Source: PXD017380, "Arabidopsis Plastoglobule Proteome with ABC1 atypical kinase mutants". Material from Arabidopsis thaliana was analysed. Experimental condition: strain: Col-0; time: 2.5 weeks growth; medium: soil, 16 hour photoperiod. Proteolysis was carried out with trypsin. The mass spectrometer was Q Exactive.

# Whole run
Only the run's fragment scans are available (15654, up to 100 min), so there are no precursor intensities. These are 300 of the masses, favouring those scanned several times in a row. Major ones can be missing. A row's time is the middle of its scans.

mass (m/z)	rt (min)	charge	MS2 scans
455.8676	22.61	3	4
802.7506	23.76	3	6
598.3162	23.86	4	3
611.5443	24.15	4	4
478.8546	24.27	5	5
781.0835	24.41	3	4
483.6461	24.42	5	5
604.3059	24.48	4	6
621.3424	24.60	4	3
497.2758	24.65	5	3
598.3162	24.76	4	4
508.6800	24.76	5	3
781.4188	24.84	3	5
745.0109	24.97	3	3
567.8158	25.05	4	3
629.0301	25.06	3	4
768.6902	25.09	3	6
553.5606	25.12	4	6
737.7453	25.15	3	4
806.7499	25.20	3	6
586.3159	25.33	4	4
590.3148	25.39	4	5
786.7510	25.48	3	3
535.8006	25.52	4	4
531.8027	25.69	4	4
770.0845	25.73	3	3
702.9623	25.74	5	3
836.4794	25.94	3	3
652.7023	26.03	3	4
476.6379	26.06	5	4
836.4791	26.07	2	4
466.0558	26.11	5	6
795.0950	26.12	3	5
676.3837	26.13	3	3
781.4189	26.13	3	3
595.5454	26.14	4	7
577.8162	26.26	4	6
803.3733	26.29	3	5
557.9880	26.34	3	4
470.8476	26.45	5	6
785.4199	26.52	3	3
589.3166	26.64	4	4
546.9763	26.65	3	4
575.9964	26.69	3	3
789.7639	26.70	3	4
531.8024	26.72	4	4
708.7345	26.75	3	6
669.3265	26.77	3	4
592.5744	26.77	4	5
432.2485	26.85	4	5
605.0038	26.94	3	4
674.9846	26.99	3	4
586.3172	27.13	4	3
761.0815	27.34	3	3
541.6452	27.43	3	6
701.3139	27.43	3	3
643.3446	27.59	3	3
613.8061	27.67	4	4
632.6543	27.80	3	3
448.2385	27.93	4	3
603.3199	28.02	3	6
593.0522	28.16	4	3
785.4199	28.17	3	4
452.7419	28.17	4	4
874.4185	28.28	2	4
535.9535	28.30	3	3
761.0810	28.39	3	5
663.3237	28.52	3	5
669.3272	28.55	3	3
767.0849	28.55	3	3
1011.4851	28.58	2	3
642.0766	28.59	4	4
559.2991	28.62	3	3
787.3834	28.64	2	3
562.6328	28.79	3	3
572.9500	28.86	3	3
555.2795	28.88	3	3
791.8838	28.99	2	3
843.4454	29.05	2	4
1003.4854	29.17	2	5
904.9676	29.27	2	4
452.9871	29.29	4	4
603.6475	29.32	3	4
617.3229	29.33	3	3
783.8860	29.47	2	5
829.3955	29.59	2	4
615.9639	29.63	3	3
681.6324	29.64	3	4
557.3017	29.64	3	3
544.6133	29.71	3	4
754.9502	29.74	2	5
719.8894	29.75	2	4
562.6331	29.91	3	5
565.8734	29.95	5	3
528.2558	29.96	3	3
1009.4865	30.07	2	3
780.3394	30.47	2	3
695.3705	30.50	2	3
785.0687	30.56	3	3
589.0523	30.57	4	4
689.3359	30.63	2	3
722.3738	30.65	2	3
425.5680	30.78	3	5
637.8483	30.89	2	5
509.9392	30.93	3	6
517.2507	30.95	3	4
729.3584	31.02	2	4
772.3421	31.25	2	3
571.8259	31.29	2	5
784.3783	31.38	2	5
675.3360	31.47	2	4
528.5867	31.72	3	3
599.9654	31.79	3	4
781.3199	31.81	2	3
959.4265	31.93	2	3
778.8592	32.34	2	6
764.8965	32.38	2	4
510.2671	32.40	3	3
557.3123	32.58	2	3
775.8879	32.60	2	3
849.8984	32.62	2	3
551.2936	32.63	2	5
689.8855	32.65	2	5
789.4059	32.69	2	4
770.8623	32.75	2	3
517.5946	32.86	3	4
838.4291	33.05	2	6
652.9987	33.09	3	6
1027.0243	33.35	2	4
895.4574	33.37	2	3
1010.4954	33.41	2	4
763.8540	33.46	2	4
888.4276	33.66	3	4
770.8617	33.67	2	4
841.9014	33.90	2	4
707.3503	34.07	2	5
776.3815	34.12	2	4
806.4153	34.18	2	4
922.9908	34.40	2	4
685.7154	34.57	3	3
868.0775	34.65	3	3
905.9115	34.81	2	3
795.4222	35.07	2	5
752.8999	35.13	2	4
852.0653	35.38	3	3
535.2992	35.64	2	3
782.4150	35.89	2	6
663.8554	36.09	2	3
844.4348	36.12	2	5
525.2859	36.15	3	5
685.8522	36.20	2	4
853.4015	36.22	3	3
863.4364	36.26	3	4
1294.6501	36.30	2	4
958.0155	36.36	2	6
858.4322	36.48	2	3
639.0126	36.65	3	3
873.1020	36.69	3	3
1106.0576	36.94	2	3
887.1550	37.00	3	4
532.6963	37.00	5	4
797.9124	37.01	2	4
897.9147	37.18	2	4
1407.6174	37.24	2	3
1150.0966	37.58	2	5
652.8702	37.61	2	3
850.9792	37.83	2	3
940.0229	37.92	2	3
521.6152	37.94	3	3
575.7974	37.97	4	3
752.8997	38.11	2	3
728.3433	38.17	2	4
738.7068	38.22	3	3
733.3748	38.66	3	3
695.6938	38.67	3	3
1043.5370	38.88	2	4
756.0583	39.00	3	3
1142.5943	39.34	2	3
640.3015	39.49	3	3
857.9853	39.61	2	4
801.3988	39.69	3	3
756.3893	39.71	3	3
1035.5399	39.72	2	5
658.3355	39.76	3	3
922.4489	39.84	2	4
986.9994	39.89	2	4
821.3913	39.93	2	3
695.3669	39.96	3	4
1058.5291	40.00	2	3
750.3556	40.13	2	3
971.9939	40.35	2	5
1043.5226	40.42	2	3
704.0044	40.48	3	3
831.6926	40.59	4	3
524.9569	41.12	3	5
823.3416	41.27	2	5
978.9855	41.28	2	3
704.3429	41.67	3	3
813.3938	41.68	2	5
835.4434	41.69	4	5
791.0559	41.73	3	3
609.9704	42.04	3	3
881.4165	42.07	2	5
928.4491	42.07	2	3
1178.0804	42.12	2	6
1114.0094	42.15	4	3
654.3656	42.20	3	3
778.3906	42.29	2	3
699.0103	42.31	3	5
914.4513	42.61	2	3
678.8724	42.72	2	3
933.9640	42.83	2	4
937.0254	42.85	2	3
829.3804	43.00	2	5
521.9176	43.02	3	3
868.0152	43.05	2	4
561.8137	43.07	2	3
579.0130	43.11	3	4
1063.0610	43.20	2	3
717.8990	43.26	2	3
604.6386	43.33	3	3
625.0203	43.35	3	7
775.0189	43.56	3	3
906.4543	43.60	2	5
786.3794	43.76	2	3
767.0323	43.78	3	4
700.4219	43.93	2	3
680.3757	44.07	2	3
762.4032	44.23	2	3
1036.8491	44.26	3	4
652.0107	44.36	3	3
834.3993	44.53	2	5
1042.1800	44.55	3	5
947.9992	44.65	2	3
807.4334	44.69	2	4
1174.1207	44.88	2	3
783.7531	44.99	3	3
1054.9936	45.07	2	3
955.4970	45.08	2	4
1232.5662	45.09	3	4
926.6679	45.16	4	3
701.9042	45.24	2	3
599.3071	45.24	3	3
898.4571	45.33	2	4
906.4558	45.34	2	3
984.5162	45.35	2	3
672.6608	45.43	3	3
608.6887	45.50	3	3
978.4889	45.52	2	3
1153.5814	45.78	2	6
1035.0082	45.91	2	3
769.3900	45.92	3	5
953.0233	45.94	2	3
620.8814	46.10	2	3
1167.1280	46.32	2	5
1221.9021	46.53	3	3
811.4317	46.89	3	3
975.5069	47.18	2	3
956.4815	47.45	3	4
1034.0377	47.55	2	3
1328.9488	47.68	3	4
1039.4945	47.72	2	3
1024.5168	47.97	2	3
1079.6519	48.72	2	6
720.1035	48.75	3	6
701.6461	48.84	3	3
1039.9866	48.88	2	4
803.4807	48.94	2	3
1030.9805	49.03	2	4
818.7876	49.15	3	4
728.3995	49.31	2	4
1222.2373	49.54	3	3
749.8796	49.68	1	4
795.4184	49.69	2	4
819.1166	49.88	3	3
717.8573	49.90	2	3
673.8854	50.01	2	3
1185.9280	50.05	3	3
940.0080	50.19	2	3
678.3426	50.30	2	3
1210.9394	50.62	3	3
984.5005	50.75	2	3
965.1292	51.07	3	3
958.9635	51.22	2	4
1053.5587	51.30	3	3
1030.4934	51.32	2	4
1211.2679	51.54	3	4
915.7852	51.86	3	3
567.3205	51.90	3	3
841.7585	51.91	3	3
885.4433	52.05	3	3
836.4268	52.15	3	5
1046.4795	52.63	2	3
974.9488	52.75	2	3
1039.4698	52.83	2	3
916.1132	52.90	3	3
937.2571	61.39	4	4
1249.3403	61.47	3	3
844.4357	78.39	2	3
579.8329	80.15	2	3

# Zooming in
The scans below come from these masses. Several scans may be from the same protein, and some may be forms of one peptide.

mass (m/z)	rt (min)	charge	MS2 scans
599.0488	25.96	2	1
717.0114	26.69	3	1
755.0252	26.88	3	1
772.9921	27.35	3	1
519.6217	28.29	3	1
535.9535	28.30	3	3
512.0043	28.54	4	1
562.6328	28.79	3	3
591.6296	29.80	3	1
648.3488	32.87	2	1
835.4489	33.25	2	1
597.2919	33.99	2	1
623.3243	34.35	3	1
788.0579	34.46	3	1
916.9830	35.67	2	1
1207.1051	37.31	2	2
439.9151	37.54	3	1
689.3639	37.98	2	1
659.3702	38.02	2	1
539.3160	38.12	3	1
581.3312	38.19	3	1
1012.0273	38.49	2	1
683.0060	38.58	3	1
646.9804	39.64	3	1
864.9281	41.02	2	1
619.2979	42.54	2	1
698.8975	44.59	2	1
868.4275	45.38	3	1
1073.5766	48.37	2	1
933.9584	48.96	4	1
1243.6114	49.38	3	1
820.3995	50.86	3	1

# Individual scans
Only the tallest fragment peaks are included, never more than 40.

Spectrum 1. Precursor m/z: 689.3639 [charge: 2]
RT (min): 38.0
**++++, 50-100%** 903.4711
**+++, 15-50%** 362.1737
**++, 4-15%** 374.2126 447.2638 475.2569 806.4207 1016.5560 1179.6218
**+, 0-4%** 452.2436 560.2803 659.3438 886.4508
Match: TPYIPFVADAAGR [0.99]
Protein: Protein TIC 20-II, chloroplastic (TIC20-II, O82251)
Assigned peaks:
ion	m/z
b3	362.1737
y4	374.2126
a4	447.2638
y9^2	452.2436
b4	475.2569
y6	560.2803
y7	659.3438
y8	806.4207
y9-17	886.4508
y9	903.4711
y10	1016.5560
y11	1179.6218

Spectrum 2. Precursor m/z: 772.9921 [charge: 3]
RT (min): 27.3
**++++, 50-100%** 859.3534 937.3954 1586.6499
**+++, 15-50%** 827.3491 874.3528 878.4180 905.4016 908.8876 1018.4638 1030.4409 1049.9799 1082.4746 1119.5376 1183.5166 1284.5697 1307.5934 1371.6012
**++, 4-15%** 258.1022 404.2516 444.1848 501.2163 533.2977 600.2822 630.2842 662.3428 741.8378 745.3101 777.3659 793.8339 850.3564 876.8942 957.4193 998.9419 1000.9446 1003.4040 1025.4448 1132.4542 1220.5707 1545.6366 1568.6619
Match: GAEWGVGDC[Propionamide]STTGM[Oxidation]TDEEKEK [0.85]
Protein: Uncharacterized protein (At2g03420, A0A654ET57)
Assigned peaks:
ion	m/z
y3	404.2516
b4	444.1848
b5	501.2163
y4	533.2977
b6	600.2822
y5	662.3428
y6	777.3659
y15-64^2	827.3491
y15-18^2	850.3564
y15^2	859.3534
y16-64^2	876.8942
y7	878.4180
y17-64^2	905.4016
y16^2	908.8876
y17^2	937.3954
y8	1025.4448
y18^2	1030.4409
y9	1082.4746
y10	1183.5166
y11-64	1220.5707
y11	1284.5697
y12	1371.6012
y13	1545.6366

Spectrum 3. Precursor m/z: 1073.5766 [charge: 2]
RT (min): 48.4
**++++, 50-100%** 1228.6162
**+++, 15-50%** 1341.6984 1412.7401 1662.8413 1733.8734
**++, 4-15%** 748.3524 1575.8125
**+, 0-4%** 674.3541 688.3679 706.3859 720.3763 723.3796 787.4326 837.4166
Match: VISIASYALPFFNSLQYGR [0.90]
Protein: Protein TIC 20-II, chloroplastic (TIC20-II, O82251)
Assigned peaks:
ion	m/z
y6	723.3796
b8-18	787.4326
y7	837.4166
y10	1228.6162
y11	1341.6984
y12	1412.7401
y13	1575.8125
y14	1662.8413
y15	1733.8734

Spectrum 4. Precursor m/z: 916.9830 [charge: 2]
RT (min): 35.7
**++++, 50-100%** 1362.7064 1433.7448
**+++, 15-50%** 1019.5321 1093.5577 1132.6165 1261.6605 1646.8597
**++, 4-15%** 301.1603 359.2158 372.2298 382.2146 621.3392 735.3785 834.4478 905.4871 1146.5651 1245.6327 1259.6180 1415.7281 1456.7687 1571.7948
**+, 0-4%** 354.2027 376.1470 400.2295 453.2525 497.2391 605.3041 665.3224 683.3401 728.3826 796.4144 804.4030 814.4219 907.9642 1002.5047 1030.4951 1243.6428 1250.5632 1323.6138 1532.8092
Match: SVGGVATEINAVNYVSPR [0.99]
Protein: Photosystem II CP43 reaction center protein (psbC, P56778)
Assigned peaks:
ion	m/z
b5-18	382.2146
b6-18	453.2525
y5	621.3392
b8-18	683.3401
y6	735.3785
b9-18	796.4144
y7	834.4478
y8	905.4871
y9-17	1002.5047
y9	1019.5321
y10	1132.6165
y11-18	1243.6428
y11	1261.6605
y12	1362.7064
y13-18	1415.7281
y13	1433.7448
y14	1532.8092
y16	1646.8597

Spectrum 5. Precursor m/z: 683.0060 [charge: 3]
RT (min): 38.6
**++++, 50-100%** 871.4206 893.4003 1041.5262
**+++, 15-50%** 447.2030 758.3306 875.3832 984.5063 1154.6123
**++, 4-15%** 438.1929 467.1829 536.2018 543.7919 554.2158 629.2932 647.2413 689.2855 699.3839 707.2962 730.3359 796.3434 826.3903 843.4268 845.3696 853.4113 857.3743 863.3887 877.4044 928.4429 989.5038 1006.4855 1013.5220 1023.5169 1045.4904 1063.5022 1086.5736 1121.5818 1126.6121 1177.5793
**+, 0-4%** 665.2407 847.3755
Match: no peptide assigned

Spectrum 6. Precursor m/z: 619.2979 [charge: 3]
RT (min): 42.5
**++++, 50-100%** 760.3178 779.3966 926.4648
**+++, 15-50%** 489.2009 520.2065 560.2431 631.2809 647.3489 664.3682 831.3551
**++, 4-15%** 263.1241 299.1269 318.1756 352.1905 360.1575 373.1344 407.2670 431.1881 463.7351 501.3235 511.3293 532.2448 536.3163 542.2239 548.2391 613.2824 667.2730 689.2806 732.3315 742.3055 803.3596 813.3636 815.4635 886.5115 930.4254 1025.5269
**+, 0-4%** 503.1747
Match: APDFEAEAVFDQEFIK [0.99]
Protein: 2-Cys peroxiredoxin BAS1, chloroplastic (BAS1, Q96291) (or a close relative)
Assigned peaks:
ion	m/z
internal PDF	360.1575
internal DQE	373.1344
y3	407.2670
y7^2	463.7351
internal PDFE	489.2009
internal FDQE	520.2065
a5	532.2448
b5-18	542.2239
b5	560.2431
b6	631.2809
y5-17	647.3489
y5	664.3682
internal PDFEAE	689.2806
b7-18	742.3055
b7	760.3178
y6	779.3966
a8	803.3596
b8	831.3551
y7	926.4648
b9	930.4254
y8	1025.5269

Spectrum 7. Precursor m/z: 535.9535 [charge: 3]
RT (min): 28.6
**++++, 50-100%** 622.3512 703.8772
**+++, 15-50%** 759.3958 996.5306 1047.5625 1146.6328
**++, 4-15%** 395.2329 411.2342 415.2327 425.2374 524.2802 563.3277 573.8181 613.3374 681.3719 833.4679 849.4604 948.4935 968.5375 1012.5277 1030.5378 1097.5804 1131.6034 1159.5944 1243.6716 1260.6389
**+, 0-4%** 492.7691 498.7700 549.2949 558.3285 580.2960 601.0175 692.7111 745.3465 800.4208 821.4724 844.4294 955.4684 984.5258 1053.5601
Match: AQYPVVDRNPAFTK [0.99]
Protein: At4g16450 (DL4250W, Q84W12)
Assigned peaks:
ion	m/z
y3	395.2329
y11^3	415.2327
y9^2	524.2802
y5	563.3277
y10^2	573.8181
y11-18^2	613.3374
y11^2	622.3512
internal PVVDRN	681.3719
y12^2	703.8772
y13-17^2	759.3958
y7	833.4679
y8	948.4935
y9-17	1030.5378
y9	1047.5625
y10	1146.6328
y11	1243.6716

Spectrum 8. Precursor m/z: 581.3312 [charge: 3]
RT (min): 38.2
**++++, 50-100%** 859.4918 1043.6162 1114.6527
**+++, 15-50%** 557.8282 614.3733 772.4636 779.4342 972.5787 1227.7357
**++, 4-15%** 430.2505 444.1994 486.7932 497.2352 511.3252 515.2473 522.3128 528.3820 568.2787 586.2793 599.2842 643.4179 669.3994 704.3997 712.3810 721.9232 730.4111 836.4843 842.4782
Match: EKELQAAIVENEKLK [0.65]; else EKEQLAAIVENEKLK [0.20]
Two adjacent residues could be the other way round.
Protein: Putative WEB family protein At1g65010, chloroplastic (At1g65010, F4I8B9), if the peptide is right
Assigned peaks (first sequence):
ion	m/z
y7^2	430.2505
y8^2	486.7932
y9^2	522.3128
y10^2	557.8282
y12-18^2	669.3994
y7	859.4918
y8	972.5787
y9	1043.6162
y10	1114.6527

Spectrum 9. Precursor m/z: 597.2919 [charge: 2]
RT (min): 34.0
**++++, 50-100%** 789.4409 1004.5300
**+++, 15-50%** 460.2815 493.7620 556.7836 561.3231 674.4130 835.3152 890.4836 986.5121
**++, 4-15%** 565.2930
Match: [Acetyl]-M[Oxidation]NTDITALEK [0.99]
Protein: At4g16450 (DL4250W, Q84W12)
Assigned peaks:
ion	m/z
y4	460.2815
y9-18^2	493.7620
y5	561.3231
parent-64^2	565.2930
y6	674.4130
y7	789.4409
y8	890.4836
y9-18	986.5121
y9	1004.5300

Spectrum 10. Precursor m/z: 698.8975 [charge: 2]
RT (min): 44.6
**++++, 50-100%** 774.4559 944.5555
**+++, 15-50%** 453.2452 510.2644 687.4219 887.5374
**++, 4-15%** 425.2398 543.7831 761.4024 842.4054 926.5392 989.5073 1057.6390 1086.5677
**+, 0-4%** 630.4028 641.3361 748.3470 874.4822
Match: [Gln->pyro-Glu]-QDIIGLSGQTLLR [0.99]
Protein: hypothetical protein (AXX17_At3g07450, A0A384LA38)
Assigned peaks:
ion	m/z
b4	453.2452
b5	510.2644
y5	630.4028
y6	687.4219
y7	774.4559
y8	887.5374
y9-18	926.5392
y9	944.5555
y10	1057.6390

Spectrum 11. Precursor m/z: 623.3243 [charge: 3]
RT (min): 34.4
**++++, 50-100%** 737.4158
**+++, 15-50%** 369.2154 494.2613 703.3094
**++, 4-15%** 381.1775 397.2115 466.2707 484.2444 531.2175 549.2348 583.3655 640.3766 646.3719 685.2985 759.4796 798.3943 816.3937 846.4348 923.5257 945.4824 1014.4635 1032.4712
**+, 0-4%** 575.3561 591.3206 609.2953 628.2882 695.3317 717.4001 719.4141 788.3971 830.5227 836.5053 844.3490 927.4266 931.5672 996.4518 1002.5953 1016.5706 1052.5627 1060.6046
Match: GLM[Oxidation]SGSPGIESVPGPELPK [0.90]
Protein: Uncharacterized protein (At2g03420, A0A654ET57)
Assigned peaks:
ion	m/z
y7^2	369.2154
internal PGPE	381.1775
internal PGIE	397.2115
internal PGIES	484.2444
internal PGPEL	494.2613
b6-18	531.2175
b6	549.2348
y6	640.3766
b8-18	685.2985
b8	703.3094
y7-18	719.4141
y7	737.4158
a9	788.3971
b9-18	798.3943
b9	816.3937
y9	923.5257
b10-18	927.4266
b11-18	1014.4635
b11	1032.4712
y10	1052.5627

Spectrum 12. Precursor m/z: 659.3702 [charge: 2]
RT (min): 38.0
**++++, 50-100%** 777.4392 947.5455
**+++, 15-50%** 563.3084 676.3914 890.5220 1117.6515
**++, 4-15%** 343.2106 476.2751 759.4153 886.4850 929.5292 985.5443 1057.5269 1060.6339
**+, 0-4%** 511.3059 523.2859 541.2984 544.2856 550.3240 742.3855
Match: AEGLGLTLSSLEK [0.99]
Protein: Transmembrane protein, putative (DUF1118) (RIQ2, Q94F10)
Assigned peaks:
ion	m/z
y4	476.2751
b6-18	523.2859
b6	541.2984
y11-18^2	550.3240
y5	563.3084
y6	676.3914
y7	777.4392
y8	890.5220
y9-18	929.5292
y9	947.5455
y10	1060.6339
y11	1117.6515

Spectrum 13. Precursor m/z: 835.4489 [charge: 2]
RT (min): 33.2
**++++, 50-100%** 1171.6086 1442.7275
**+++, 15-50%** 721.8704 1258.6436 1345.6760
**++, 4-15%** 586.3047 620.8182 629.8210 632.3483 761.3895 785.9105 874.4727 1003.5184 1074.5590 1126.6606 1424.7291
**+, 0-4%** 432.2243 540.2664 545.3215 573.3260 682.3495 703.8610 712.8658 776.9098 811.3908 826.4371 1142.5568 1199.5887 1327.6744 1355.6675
Match: VKPSSPAELESLMGPK [0.95]; else VKPSSPAELEALM[Oxidation]GPK [0.05]
Different peptides fit this precursor.
Protein: Glycine cleavage system H protein 1, mitochondrial (GDH1, P25855)
Assigned peaks (first sequence):
ion	m/z
y4	432.2243
internal PAELE	540.2664
y5	545.3215
y11^2	586.3047
y12-18^2	620.8182
y12^2	629.8210
y6	632.3483
y14-18^2	712.8658
y14^2	721.8704
y7	761.3895
y15-18^2	776.9098
y15^2	785.9105
parent-18^2	826.4371
y8	874.4727
y9	1003.5184
y10	1074.5590
y11	1171.6086
y12	1258.6436
y13-18	1327.6744
y13	1345.6760
y14-18	1424.7291
y14	1442.7275

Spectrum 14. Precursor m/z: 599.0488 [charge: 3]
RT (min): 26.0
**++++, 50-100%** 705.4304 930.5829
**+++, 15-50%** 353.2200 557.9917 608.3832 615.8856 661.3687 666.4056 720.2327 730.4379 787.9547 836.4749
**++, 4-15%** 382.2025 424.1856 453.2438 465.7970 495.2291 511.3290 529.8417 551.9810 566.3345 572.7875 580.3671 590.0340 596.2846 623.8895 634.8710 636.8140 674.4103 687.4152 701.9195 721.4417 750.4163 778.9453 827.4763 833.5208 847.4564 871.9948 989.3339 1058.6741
Match: unknown

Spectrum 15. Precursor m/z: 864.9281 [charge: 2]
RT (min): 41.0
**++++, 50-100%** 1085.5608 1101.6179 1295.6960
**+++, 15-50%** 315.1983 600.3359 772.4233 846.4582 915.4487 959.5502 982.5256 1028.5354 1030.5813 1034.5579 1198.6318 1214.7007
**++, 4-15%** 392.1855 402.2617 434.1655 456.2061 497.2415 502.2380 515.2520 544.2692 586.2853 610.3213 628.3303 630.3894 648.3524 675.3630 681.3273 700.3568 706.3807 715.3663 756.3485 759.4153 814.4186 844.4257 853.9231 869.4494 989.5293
Match: NGFDPLGLAEDPENLK [0.90]
Protein: Chlorophyll a-b binding protein 4, chloroplastic (LHCA4, P27521)
Assigned peaks:
ion	m/z
b4	434.1655
y5	600.3359
y12^2	648.3524
y6	715.3663
b8	814.4186
y7	844.4257
y8	915.4487
y9	1028.5354
y10	1085.5608
y11	1198.6318
y12	1295.6960

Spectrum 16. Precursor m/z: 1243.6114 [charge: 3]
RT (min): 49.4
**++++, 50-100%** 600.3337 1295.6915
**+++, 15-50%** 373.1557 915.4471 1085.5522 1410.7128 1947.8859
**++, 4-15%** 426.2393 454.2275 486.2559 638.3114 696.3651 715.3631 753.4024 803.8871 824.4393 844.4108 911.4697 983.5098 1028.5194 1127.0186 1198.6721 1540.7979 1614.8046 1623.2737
Against scan 15, the neutral mass is about 1999.97 Da heavier. Shared peaks include scan 15's y5, y6, y7, y8, y9, y10 and y12.
Match: GEWLPGLASPDYLTGSLAGDNGFDPLGLAEDPENLK [0.90]
Protein: Chlorophyll a-b binding protein 4, chloroplastic (LHCA4, P27521)
Assigned peaks:
ion	m/z
b3	373.1557
internal PGLAS	426.2393
y4-17	486.2559
y5	600.3337
y6	715.3631
b7	753.4024
b8	824.4393
y7	844.4108
b9	911.4697
y8	915.4471
y9	1028.5194
y10	1085.5522
y12	1295.6915
y13	1410.7128
y15	1614.8046

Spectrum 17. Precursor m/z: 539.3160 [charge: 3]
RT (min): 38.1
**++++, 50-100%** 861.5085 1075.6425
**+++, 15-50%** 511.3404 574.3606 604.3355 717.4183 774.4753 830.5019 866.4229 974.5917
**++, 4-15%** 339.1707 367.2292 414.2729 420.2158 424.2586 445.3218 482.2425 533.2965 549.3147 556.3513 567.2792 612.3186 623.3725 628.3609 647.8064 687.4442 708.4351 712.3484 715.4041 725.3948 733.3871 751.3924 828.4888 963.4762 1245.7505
Compared with scan 12, the neutral mass is about 298.20 Da heavier. Moved by the same mass: that scan's y4 to 774.4753 (y6 here), y5 to 861.5085 (y7 here), y6 to 974.5917 (y8 here), y7 to 1075.6425 (y9 here), y9 to 1245.7505 (y11 here).
Match: AEGLGLTLSSLEK[Carbamidomethyl]LK [0.65]; else AEGLGLTLSSLEKLK[Carbamidomethyl] [0.05]
The doubt is over which residue is modified.
Protein: Transmembrane protein, putative (DUF1118) (RIQ2, Q94F10), if the peptide is right
Assigned peaks (first sequence):
ion	m/z
y3	445.3218
y4-18	556.3513
y4	574.3606
y11^2	623.3725
y5	687.4442
y13^2	708.4351
y6	774.4753
y7	861.5085
y8	974.5917
y9	1075.6425
y11	1245.7505

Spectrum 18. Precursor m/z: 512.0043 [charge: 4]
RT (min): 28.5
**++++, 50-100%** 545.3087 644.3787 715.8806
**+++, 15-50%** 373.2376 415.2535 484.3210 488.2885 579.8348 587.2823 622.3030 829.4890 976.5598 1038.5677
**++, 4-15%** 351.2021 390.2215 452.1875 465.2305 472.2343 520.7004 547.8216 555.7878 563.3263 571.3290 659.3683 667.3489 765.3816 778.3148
Match: YQAHDPDNQFK[Carbamidomethyl]VGDVVR [0.40]
Protein: Small ribosomal subunit protein uS17c (RPS17, P16180), if the peptide is right
Assigned peaks:
ion	m/z
y7^2	415.2535
y4	488.2885
y5	545.3087
y6	644.3787
y11^2	667.3489
y12^2	715.8806
y7	829.4890
y8	976.5598

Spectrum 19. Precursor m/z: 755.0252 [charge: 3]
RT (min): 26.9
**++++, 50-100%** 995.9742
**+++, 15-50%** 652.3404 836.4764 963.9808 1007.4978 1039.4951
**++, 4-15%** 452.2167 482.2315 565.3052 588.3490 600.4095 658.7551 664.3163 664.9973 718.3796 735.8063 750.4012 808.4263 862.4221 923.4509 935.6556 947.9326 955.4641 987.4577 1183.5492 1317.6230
Match: NASPGNGGVKAEEEDGVSLGTM[Oxidation]K [0.90]
Protein: Uncharacterized protein At2g36145 (At2g36145, Q67XT7)
Assigned peaks:
ion	m/z
y4	452.2167
y5	565.3052
y6	652.3404
y20^3	664.3163
y8	808.4263
y9	923.4509
y20-64^2	963.9808
y20-17^2	987.4577
y20^2	995.9742
y21-64^2	1007.4978
y21^2	1039.4951
y13-64	1317.6230

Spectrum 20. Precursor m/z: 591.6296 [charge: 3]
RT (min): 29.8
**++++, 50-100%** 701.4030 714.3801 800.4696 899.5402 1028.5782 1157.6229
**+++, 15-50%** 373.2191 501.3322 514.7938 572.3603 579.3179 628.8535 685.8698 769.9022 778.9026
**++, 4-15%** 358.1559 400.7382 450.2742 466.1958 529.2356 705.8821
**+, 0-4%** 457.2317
Match: DTEGNVEEVVEAKPTR [0.99]
Protein: Large ribosomal subunit protein bL19cz (At4g17560, Q8W463)
Assigned peaks:
ion	m/z
y3	373.2191
y7^2	400.7382
y8^2	450.2742
internal VEEV	457.2317
y9^2	514.7938
y5	572.3603
y10^2	579.3179
y11^2	628.8535
y12^2	685.8698
y6	701.4030
y13-17^2	705.8821
y13^2	714.3801
y14-18^2	769.9022
y14^2	778.9026
y7	800.4696
y8	899.5402
y9	1028.5782
y10	1157.6229

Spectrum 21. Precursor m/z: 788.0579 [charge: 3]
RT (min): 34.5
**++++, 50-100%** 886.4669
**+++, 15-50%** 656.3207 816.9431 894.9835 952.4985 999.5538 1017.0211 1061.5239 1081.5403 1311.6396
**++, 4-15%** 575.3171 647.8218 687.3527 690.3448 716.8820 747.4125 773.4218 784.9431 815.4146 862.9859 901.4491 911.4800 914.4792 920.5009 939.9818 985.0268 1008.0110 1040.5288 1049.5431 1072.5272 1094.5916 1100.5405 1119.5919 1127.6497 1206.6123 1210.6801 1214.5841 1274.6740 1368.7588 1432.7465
Match: AEEEDGVSLGTM[Oxidation]KLPVDTDLAR [0.99]
Protein: Uncharacterized protein At2g36145 (At2g36145, Q67XT7)
Assigned peaks:
ion	m/z
y5	575.3171
y6	690.3448
y13^2	716.8820
y14^2	773.4218
y15-64^2	784.9431
y15^2	816.9431
y17-64^2	862.9859
y8	886.4669
y17^2	894.9835
y18-64^2	920.5009
y18^2	952.4985
y19-64^2	985.0268
y9	999.5538
y19-18^2	1008.0110
y19^2	1017.0211
y20-64^2	1049.5431
y20-18^2	1072.5272
y20^2	1081.5403
y10	1127.6497
y11-64	1210.6801
y11	1274.6740
y13-64	1368.7588
y13	1432.7465

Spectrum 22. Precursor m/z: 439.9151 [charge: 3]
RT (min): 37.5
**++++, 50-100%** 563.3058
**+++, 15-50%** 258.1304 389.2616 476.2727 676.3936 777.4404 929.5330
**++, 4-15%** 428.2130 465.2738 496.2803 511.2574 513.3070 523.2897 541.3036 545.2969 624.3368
The same neutral mass as scan 12, at another charge and at about the same time. Shared peaks include scan 12's b6, y4, y5, y6 and y7.
Match: AEGLGLTLSSLEK [0.90]
Protein: Transmembrane protein, putative (DUF1118) (RIQ2, Q94F10)
Assigned peaks:
ion	m/z
b5	428.2130
y9-18^2	465.2738
y4	476.2727
a6	513.3070
b6-18	523.2897
b6	541.3036
y5-18	545.2969
y5	563.3058
b7-18	624.3368
y6	676.3936
y7	777.4404
y9-18	929.5330

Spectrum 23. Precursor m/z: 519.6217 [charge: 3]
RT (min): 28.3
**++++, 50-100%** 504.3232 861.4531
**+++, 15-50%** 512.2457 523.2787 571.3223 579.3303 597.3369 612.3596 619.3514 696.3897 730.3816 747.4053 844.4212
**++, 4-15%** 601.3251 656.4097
Match: IKNPGSVNQDPIFK [0.90]
Protein: Chlorophyll a-b binding protein 4, chloroplastic (LHCA4, P27521)
Assigned peaks:
ion	m/z
y4	504.3232
b6-18	579.3303
b6	597.3369
y11^2	601.3251
y5	619.3514
y6-17	730.3816
y6	747.4053
y7-17	844.4212
y7	861.4531

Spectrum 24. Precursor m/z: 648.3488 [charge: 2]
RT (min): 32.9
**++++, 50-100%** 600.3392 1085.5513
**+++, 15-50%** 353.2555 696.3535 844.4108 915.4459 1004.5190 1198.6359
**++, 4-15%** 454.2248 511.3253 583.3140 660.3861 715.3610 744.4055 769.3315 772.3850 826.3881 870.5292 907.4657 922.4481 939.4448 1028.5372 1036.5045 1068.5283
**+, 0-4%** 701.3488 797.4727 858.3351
Compared with scan 15, this peptide measures about 433.16 Da lighter. Shared peaks include that scan's y5, y6, y7, y8, y9, y10 and y11.
Match: PLGLAEDPENLK [0.99]
Protein: Chlorophyll a-b binding protein 4, chloroplastic (LHCA4, P27521)
Assigned peaks:
ion	m/z
y5-17	583.3140
y5	600.3392
b7	696.3535
y6	715.3610
y7-18	826.3881
y7	844.4108
y8	915.4459
b9	922.4481
y9	1028.5372
b10	1036.5045
y10-17	1068.5283
y10	1085.5513
y11	1198.6359

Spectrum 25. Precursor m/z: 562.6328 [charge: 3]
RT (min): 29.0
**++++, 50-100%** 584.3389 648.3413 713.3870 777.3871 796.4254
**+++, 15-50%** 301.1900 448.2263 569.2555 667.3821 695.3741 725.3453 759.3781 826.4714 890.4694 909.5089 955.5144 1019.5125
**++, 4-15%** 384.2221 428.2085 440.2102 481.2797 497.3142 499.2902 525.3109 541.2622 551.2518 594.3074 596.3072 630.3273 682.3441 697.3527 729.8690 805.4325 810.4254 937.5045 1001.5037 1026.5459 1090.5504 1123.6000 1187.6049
Relative to scan 13, this peptide measures about 15.99 Da heavier. Shifted by that mass: scan 13's y4 to 448.2263, y6 to 648.3413, y7 to 777.3871, y8 to 890.4694, y9 to 1019.5125.
Match: VKPSSPAELESLM[Oxidation]GPK [0.99]
Protein: Glycine cleavage system H protein 1, mitochondrial (GDH1, P25855)
Assigned peaks:
ion	m/z
y3	301.1900
y4	448.2263
b5-18	481.2797
y5-64	497.3142
b5	499.2902
y11^2	594.3074
y6-18	630.3273
y6	648.3413
b7	667.3821
y7-64	713.3870
y14^2	729.8690
y7-18	759.3781
y7	777.3871
b8	796.4254
y8-64	826.4714
y8	890.4694
b9	909.5089
y9-64	955.5144
y9-18	1001.5037
y9	1019.5125
y10	1090.5504
y11-64	1123.6000
y11	1187.6049

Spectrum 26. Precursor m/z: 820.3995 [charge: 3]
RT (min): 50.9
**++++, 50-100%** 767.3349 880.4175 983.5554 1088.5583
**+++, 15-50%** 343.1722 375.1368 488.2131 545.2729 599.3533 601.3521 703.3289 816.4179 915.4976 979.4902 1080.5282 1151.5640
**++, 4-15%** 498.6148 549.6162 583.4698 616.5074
Match: DQMIDTYLNTLATVLGSM[Oxidation]EEAK [0.90]
Protein: Multiple organellar RNA editing factor 9, chloroplastic (MORF9, Q9LPZ1)
Assigned peaks:
ion	m/z
b3	375.1368
b4	488.2131
y7-64	703.3289
y7	767.3349
y8-64	816.4179
y8	880.4175
y9	979.4902
y10	1080.5282
y11	1151.5640

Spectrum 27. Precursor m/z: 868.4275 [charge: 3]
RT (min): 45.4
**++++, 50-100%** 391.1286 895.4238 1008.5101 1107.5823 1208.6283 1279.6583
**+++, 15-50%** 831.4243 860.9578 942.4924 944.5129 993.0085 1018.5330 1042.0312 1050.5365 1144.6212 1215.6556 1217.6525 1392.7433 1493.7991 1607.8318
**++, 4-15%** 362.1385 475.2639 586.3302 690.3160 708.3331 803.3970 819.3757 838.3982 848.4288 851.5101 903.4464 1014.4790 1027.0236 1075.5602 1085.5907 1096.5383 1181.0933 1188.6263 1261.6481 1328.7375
Match: DQM[Oxidation]IDTYLNTLATVLGSM[Oxidation]EEAKK [0.99]
Protein: Multiple organellar RNA editing factor 9, chloroplastic (MORF9, Q9LPZ1)
Assigned peaks:
ion	m/z
b3	391.1286
y5-18	586.3302
y8-64	831.4243
y7	838.3982
y16^2	860.9578
y8	895.4238
y17^2	942.4924
y9-64	944.5129
y18^2	993.0085
y9	1008.5101
y19-64^2	1018.5330
y19-17^2	1042.0312
y19^2	1050.5365
y10	1107.5823
y11-64	1144.6212
y11	1208.6283
y12-64	1215.6556
y12-18	1261.6481
y12	1279.6583
y13-64	1328.7375
y13	1392.7433
y14	1493.7991
y15	1607.8318

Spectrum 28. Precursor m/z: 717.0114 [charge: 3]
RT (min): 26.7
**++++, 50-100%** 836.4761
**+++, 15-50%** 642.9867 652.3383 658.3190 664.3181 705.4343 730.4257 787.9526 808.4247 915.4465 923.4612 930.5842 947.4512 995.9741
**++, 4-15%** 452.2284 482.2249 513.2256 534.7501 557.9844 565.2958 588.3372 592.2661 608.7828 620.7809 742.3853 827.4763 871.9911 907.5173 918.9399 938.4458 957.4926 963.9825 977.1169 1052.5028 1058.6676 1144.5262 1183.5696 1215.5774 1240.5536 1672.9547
Compared with scan 19, this peptide measures about 114.04 Da lighter. The peaks in common include scan 19's y5, y6, y8, y9, y20^2 and y20^3.
Match: ASPGNGGVKAEEEDGVSLGTM[Oxidation]K [0.90]
Protein: Uncharacterized protein At2g36145 (At2g36145, Q67XT7)
Assigned peaks:
ion	m/z
y5	565.2958
y6-64	588.3372
y6	652.3383
y20^3	664.3181
y8	808.4247
y19-64^2	915.4465
y18^2	918.9399
y9	923.4612
y19-18^2	938.4458
y19^2	947.4512
y20-64^2	963.9825
y20^2	995.9741
y10	1052.5028

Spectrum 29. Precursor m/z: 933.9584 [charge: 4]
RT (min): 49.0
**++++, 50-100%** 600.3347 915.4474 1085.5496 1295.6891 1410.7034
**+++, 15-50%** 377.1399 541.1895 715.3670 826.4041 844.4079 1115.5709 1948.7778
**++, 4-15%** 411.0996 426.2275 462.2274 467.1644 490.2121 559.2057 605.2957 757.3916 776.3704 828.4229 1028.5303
Match: GEW[Trp->Kynurenin]LPGLASPDYLTGSLAGDNGFDPLGLAEDPENLK [0.35]
Protein: Chlorophyll a-b binding protein 4, chloroplastic (LHCA4, P27521), if the peptide is right
Assigned peaks:
ion	m/z
b3	377.1399
y5	600.3347
y6	715.3670
b7	757.3916
y7-18	826.4041
b8	828.4229
y7	844.4079
b9	915.4474
y9	1028.5303
y10	1085.5496
y12	1295.6891
y13	1410.7034

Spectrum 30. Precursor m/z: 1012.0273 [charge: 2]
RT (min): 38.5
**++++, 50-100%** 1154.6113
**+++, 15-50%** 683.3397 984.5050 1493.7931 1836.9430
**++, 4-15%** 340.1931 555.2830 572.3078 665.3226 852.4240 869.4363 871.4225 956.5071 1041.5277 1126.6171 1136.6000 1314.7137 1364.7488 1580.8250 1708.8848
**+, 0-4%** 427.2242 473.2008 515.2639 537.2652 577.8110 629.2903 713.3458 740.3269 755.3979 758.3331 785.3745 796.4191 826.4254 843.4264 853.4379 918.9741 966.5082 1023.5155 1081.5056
Match: KAEAGGDELLGLPLESQQPA [0.99]
Protein: Small ribosomal subunit protein uS17c (RPS17, P16180)
Assigned peaks:
ion	m/z
internal PLES	427.2242
internal ESQQ	473.2008
internal PLESQ	555.2830
b12^2	577.8110
b7	629.2903
internal PLESQQ	683.3397
b8-18	740.3269
b8	758.3331
a9	843.4264
y8	869.4363
b9	871.4225
b18^2	918.9741
a10	956.5071
b10	984.5050
b11-18	1023.5155
b11	1041.5277
a12	1126.6171
b12-18	1136.6000
b12	1154.6113
b14	1364.7488
b15	1493.7931
b16	1580.8250
b17	1708.8848
b18	1836.9430

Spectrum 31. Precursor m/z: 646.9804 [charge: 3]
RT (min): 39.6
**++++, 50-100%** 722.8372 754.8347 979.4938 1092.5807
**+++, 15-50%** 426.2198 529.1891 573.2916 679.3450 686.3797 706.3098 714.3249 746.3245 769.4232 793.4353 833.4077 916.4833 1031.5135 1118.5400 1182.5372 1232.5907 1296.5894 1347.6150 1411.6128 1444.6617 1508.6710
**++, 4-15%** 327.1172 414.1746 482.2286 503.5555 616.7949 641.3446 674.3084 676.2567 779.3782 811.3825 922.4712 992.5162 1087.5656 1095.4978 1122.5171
Match: AVFLPDNSDFM[Oxidation]IFNHR [0.99]
Protein: Membrane magnesium transporter (At5g03345, Q2HIM5)
Assigned peaks:
ion	m/z
y3	426.2198
y7-17^2	482.2286
internal PDNSD	529.1891
y4	573.2916
y11-64^2	674.3084
internal PDNSDF	676.2567
y5	686.3797
y11^2	706.3098
y12-64^2	722.8372
y12-17^2	746.3245
y12^2	754.8347
y13-64^2	779.3782
y13^2	811.3825
y6	833.4077
y7-64	916.4833
y8-64	1031.5135
y8	1095.4978
y9-64	1118.5400
y9	1182.5372
y10-64	1232.5907
y10	1296.5894
y11-64	1347.6150
y11	1411.6128
y12-64	1444.6617
y12	1508.6710

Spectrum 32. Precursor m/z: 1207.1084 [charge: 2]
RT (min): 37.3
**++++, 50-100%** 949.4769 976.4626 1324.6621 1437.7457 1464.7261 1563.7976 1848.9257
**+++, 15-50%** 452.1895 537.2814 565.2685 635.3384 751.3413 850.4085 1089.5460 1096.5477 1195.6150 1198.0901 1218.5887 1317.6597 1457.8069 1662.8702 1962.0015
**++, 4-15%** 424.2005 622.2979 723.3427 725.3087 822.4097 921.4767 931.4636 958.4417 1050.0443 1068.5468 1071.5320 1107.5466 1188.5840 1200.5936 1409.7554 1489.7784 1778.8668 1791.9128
Match: AQDHLGEVVFVELPEDNTSVSK [0.99]
Protein: Glycine cleavage system H protein 1, mitochondrial (GDH1, P25855)
Assigned peaks:
ion	m/z
b4	452.1895
b6	622.2979
y6	635.3384
a7	723.3427
b7	751.3413
a8	822.4097
b8	850.4085
a9	921.4767
b9-18	931.4636
b9	949.4769
y9	976.4626
y19^2	1050.0443
a10	1068.5468
y10-18	1071.5320
y10	1089.5460
b10	1096.5477
y20^2	1107.5466
b11	1195.6150
parent-18^2	1198.0901
y11	1218.5887
y12	1317.6597
b12	1324.6621
a13	1409.7554
b13	1437.7457
y13	1464.7261
y14	1563.7976
y15	1662.8702
b16	1778.8668
y16	1791.9128
y17	1848.9257
y18	1962.0015

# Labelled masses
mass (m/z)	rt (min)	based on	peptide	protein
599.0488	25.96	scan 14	no label	-
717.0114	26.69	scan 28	ASPGNGGVKAEEEDGVSLGTM[Oxidation]K	Uncharacterized protein At2g36145 (Q67XT7)
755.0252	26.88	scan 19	NASPGNGGVKAEEEDGVSLGTM[Oxidation]K	Uncharacterized protein At2g36145 (Q67XT7)
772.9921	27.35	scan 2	GAEWGVGDC[Propionamide]STTGM[Oxidation]TDEEKEK	Uncharacterized protein (A0A654ET57)
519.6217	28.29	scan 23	IKNPGSVNQDPIFK	LHCA4
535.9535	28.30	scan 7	AQYPVVDRNPAFTK	At4g16450 (Q84W12)
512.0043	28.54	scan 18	YQAHDPDNQFK[Carbamidomethyl]VGDVVR (only a guess)	RPS17, if the peptide is right
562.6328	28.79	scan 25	VKPSSPAELESLM[Oxidation]GPK	GDH1
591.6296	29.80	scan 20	DTEGNVEEVVEAKPTR	At4g17560
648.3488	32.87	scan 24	PLGLAEDPENLK	LHCA4
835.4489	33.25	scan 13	VKPSSPAELESLMGPK	GDH1
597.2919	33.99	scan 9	[Acetyl]-M[Oxidation]NTDITALEK	At4g16450 (Q84W12)
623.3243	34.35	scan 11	GLM[Oxidation]SGSPGIESVPGPELPK	Uncharacterized protein (A0A654ET57)
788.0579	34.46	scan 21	AEEEDGVSLGTM[Oxidation]KLPVDTDLAR	Uncharacterized protein At2g36145 (Q67XT7)
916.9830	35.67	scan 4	SVGGVATEINAVNYVSPR	psbC
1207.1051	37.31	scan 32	AQDHLGEVVFVELPEDNTSVSK	GDH1
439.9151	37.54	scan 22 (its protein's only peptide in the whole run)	AEGLGLTLSSLEK	RIQ2 (rests on one peptide)
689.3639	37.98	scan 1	TPYIPFVADAAGR	TIC20-II
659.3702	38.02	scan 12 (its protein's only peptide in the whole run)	AEGLGLTLSSLEK	RIQ2 (rests on one peptide)
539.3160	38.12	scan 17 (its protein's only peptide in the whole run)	AEGLGLTLSSLEK[Carbamidomethyl]LK (uncertain)	RIQ2, if the peptide is right (rests on one peptide)
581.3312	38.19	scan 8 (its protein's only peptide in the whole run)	EKELQAAIVENEKLK (uncertain)	At1g65010, if the peptide is right (rests on one peptide)
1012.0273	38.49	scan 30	KAEAGGDELLGLPLESQQPA	RPS17
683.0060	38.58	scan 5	no label	-
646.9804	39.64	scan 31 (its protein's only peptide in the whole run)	AVFLPDNSDFM[Oxidation]IFNHR	At5g03345 (rests on one peptide)
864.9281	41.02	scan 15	NGFDPLGLAEDPENLK	LHCA4
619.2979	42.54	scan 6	APDFEAEAVFDQEFIK	BAS1 (or a close relative)
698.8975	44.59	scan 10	[Gln->pyro-Glu]-QDIIGLSGQTLLR	hypothetical protein (A0A384LA38)
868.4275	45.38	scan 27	DQM[Oxidation]IDTYLNTLATVLGSM[Oxidation]EEAKK	MORF9
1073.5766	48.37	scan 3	VISIASYALPFFNSLQYGR	TIC20-II
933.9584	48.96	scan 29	GEW[Trp->Kynurenin]LPGLASPDYLTGSLAGDNGFDPLGLAEDPENLK (only a guess)	LHCA4, if the peptide is right
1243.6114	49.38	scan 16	GEWLPGLASPDYLTGSLAGDNGFDPLGLAEDPENLK	LHCA4
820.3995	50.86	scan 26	DQMIDTYLNTLATVLGSM[Oxidation]EEAK	MORF9

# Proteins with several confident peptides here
- Scans 1 and 3: 2 peptides of Protein TIC 20-II, chloroplastic (TIC20-II, O82251). These scans cover residues 61-79 and 194-206 of its 208 residues.
- Scans 2 and 11: 2 peptides of Uncharacterized protein (At2g03420, A0A654ET57). These scans cover residues 66-84 and 138-158 of its 170 residues.
- Scans 7 and 9: 2 peptides of At4g16450 (DL4250W, Q84W12). These scans cover residues 1-24 of its 106 residues.
- Scans 13, 25 and 32: 2 peptides of Glycine cleavage system H protein 1, mitochondrial (GDH1, P25855). These scans cover residues 65-86 and 137-152 of its 165 residues.
- Scans 15, 16, 23 and 24: 4 peptides of Chlorophyll a-b binding protein 4, chloroplastic (LHCA4, P27521). These scans cover residues 55-90 and 161-174 of its 251 residues. Scan 29 may belong here too.
- Scans 19, 21 and 28: 3 peptides of Uncharacterized protein At2g36145 (At2g36145, Q67XT7). These scans cover residues 55-86 of its 189 residues.
- Scans 26 and 27: 2 peptides of Multiple organellar RNA editing factor 9, chloroplastic (MORF9, Q9LPZ1). These scans cover residues 105-127 of its 232 residues.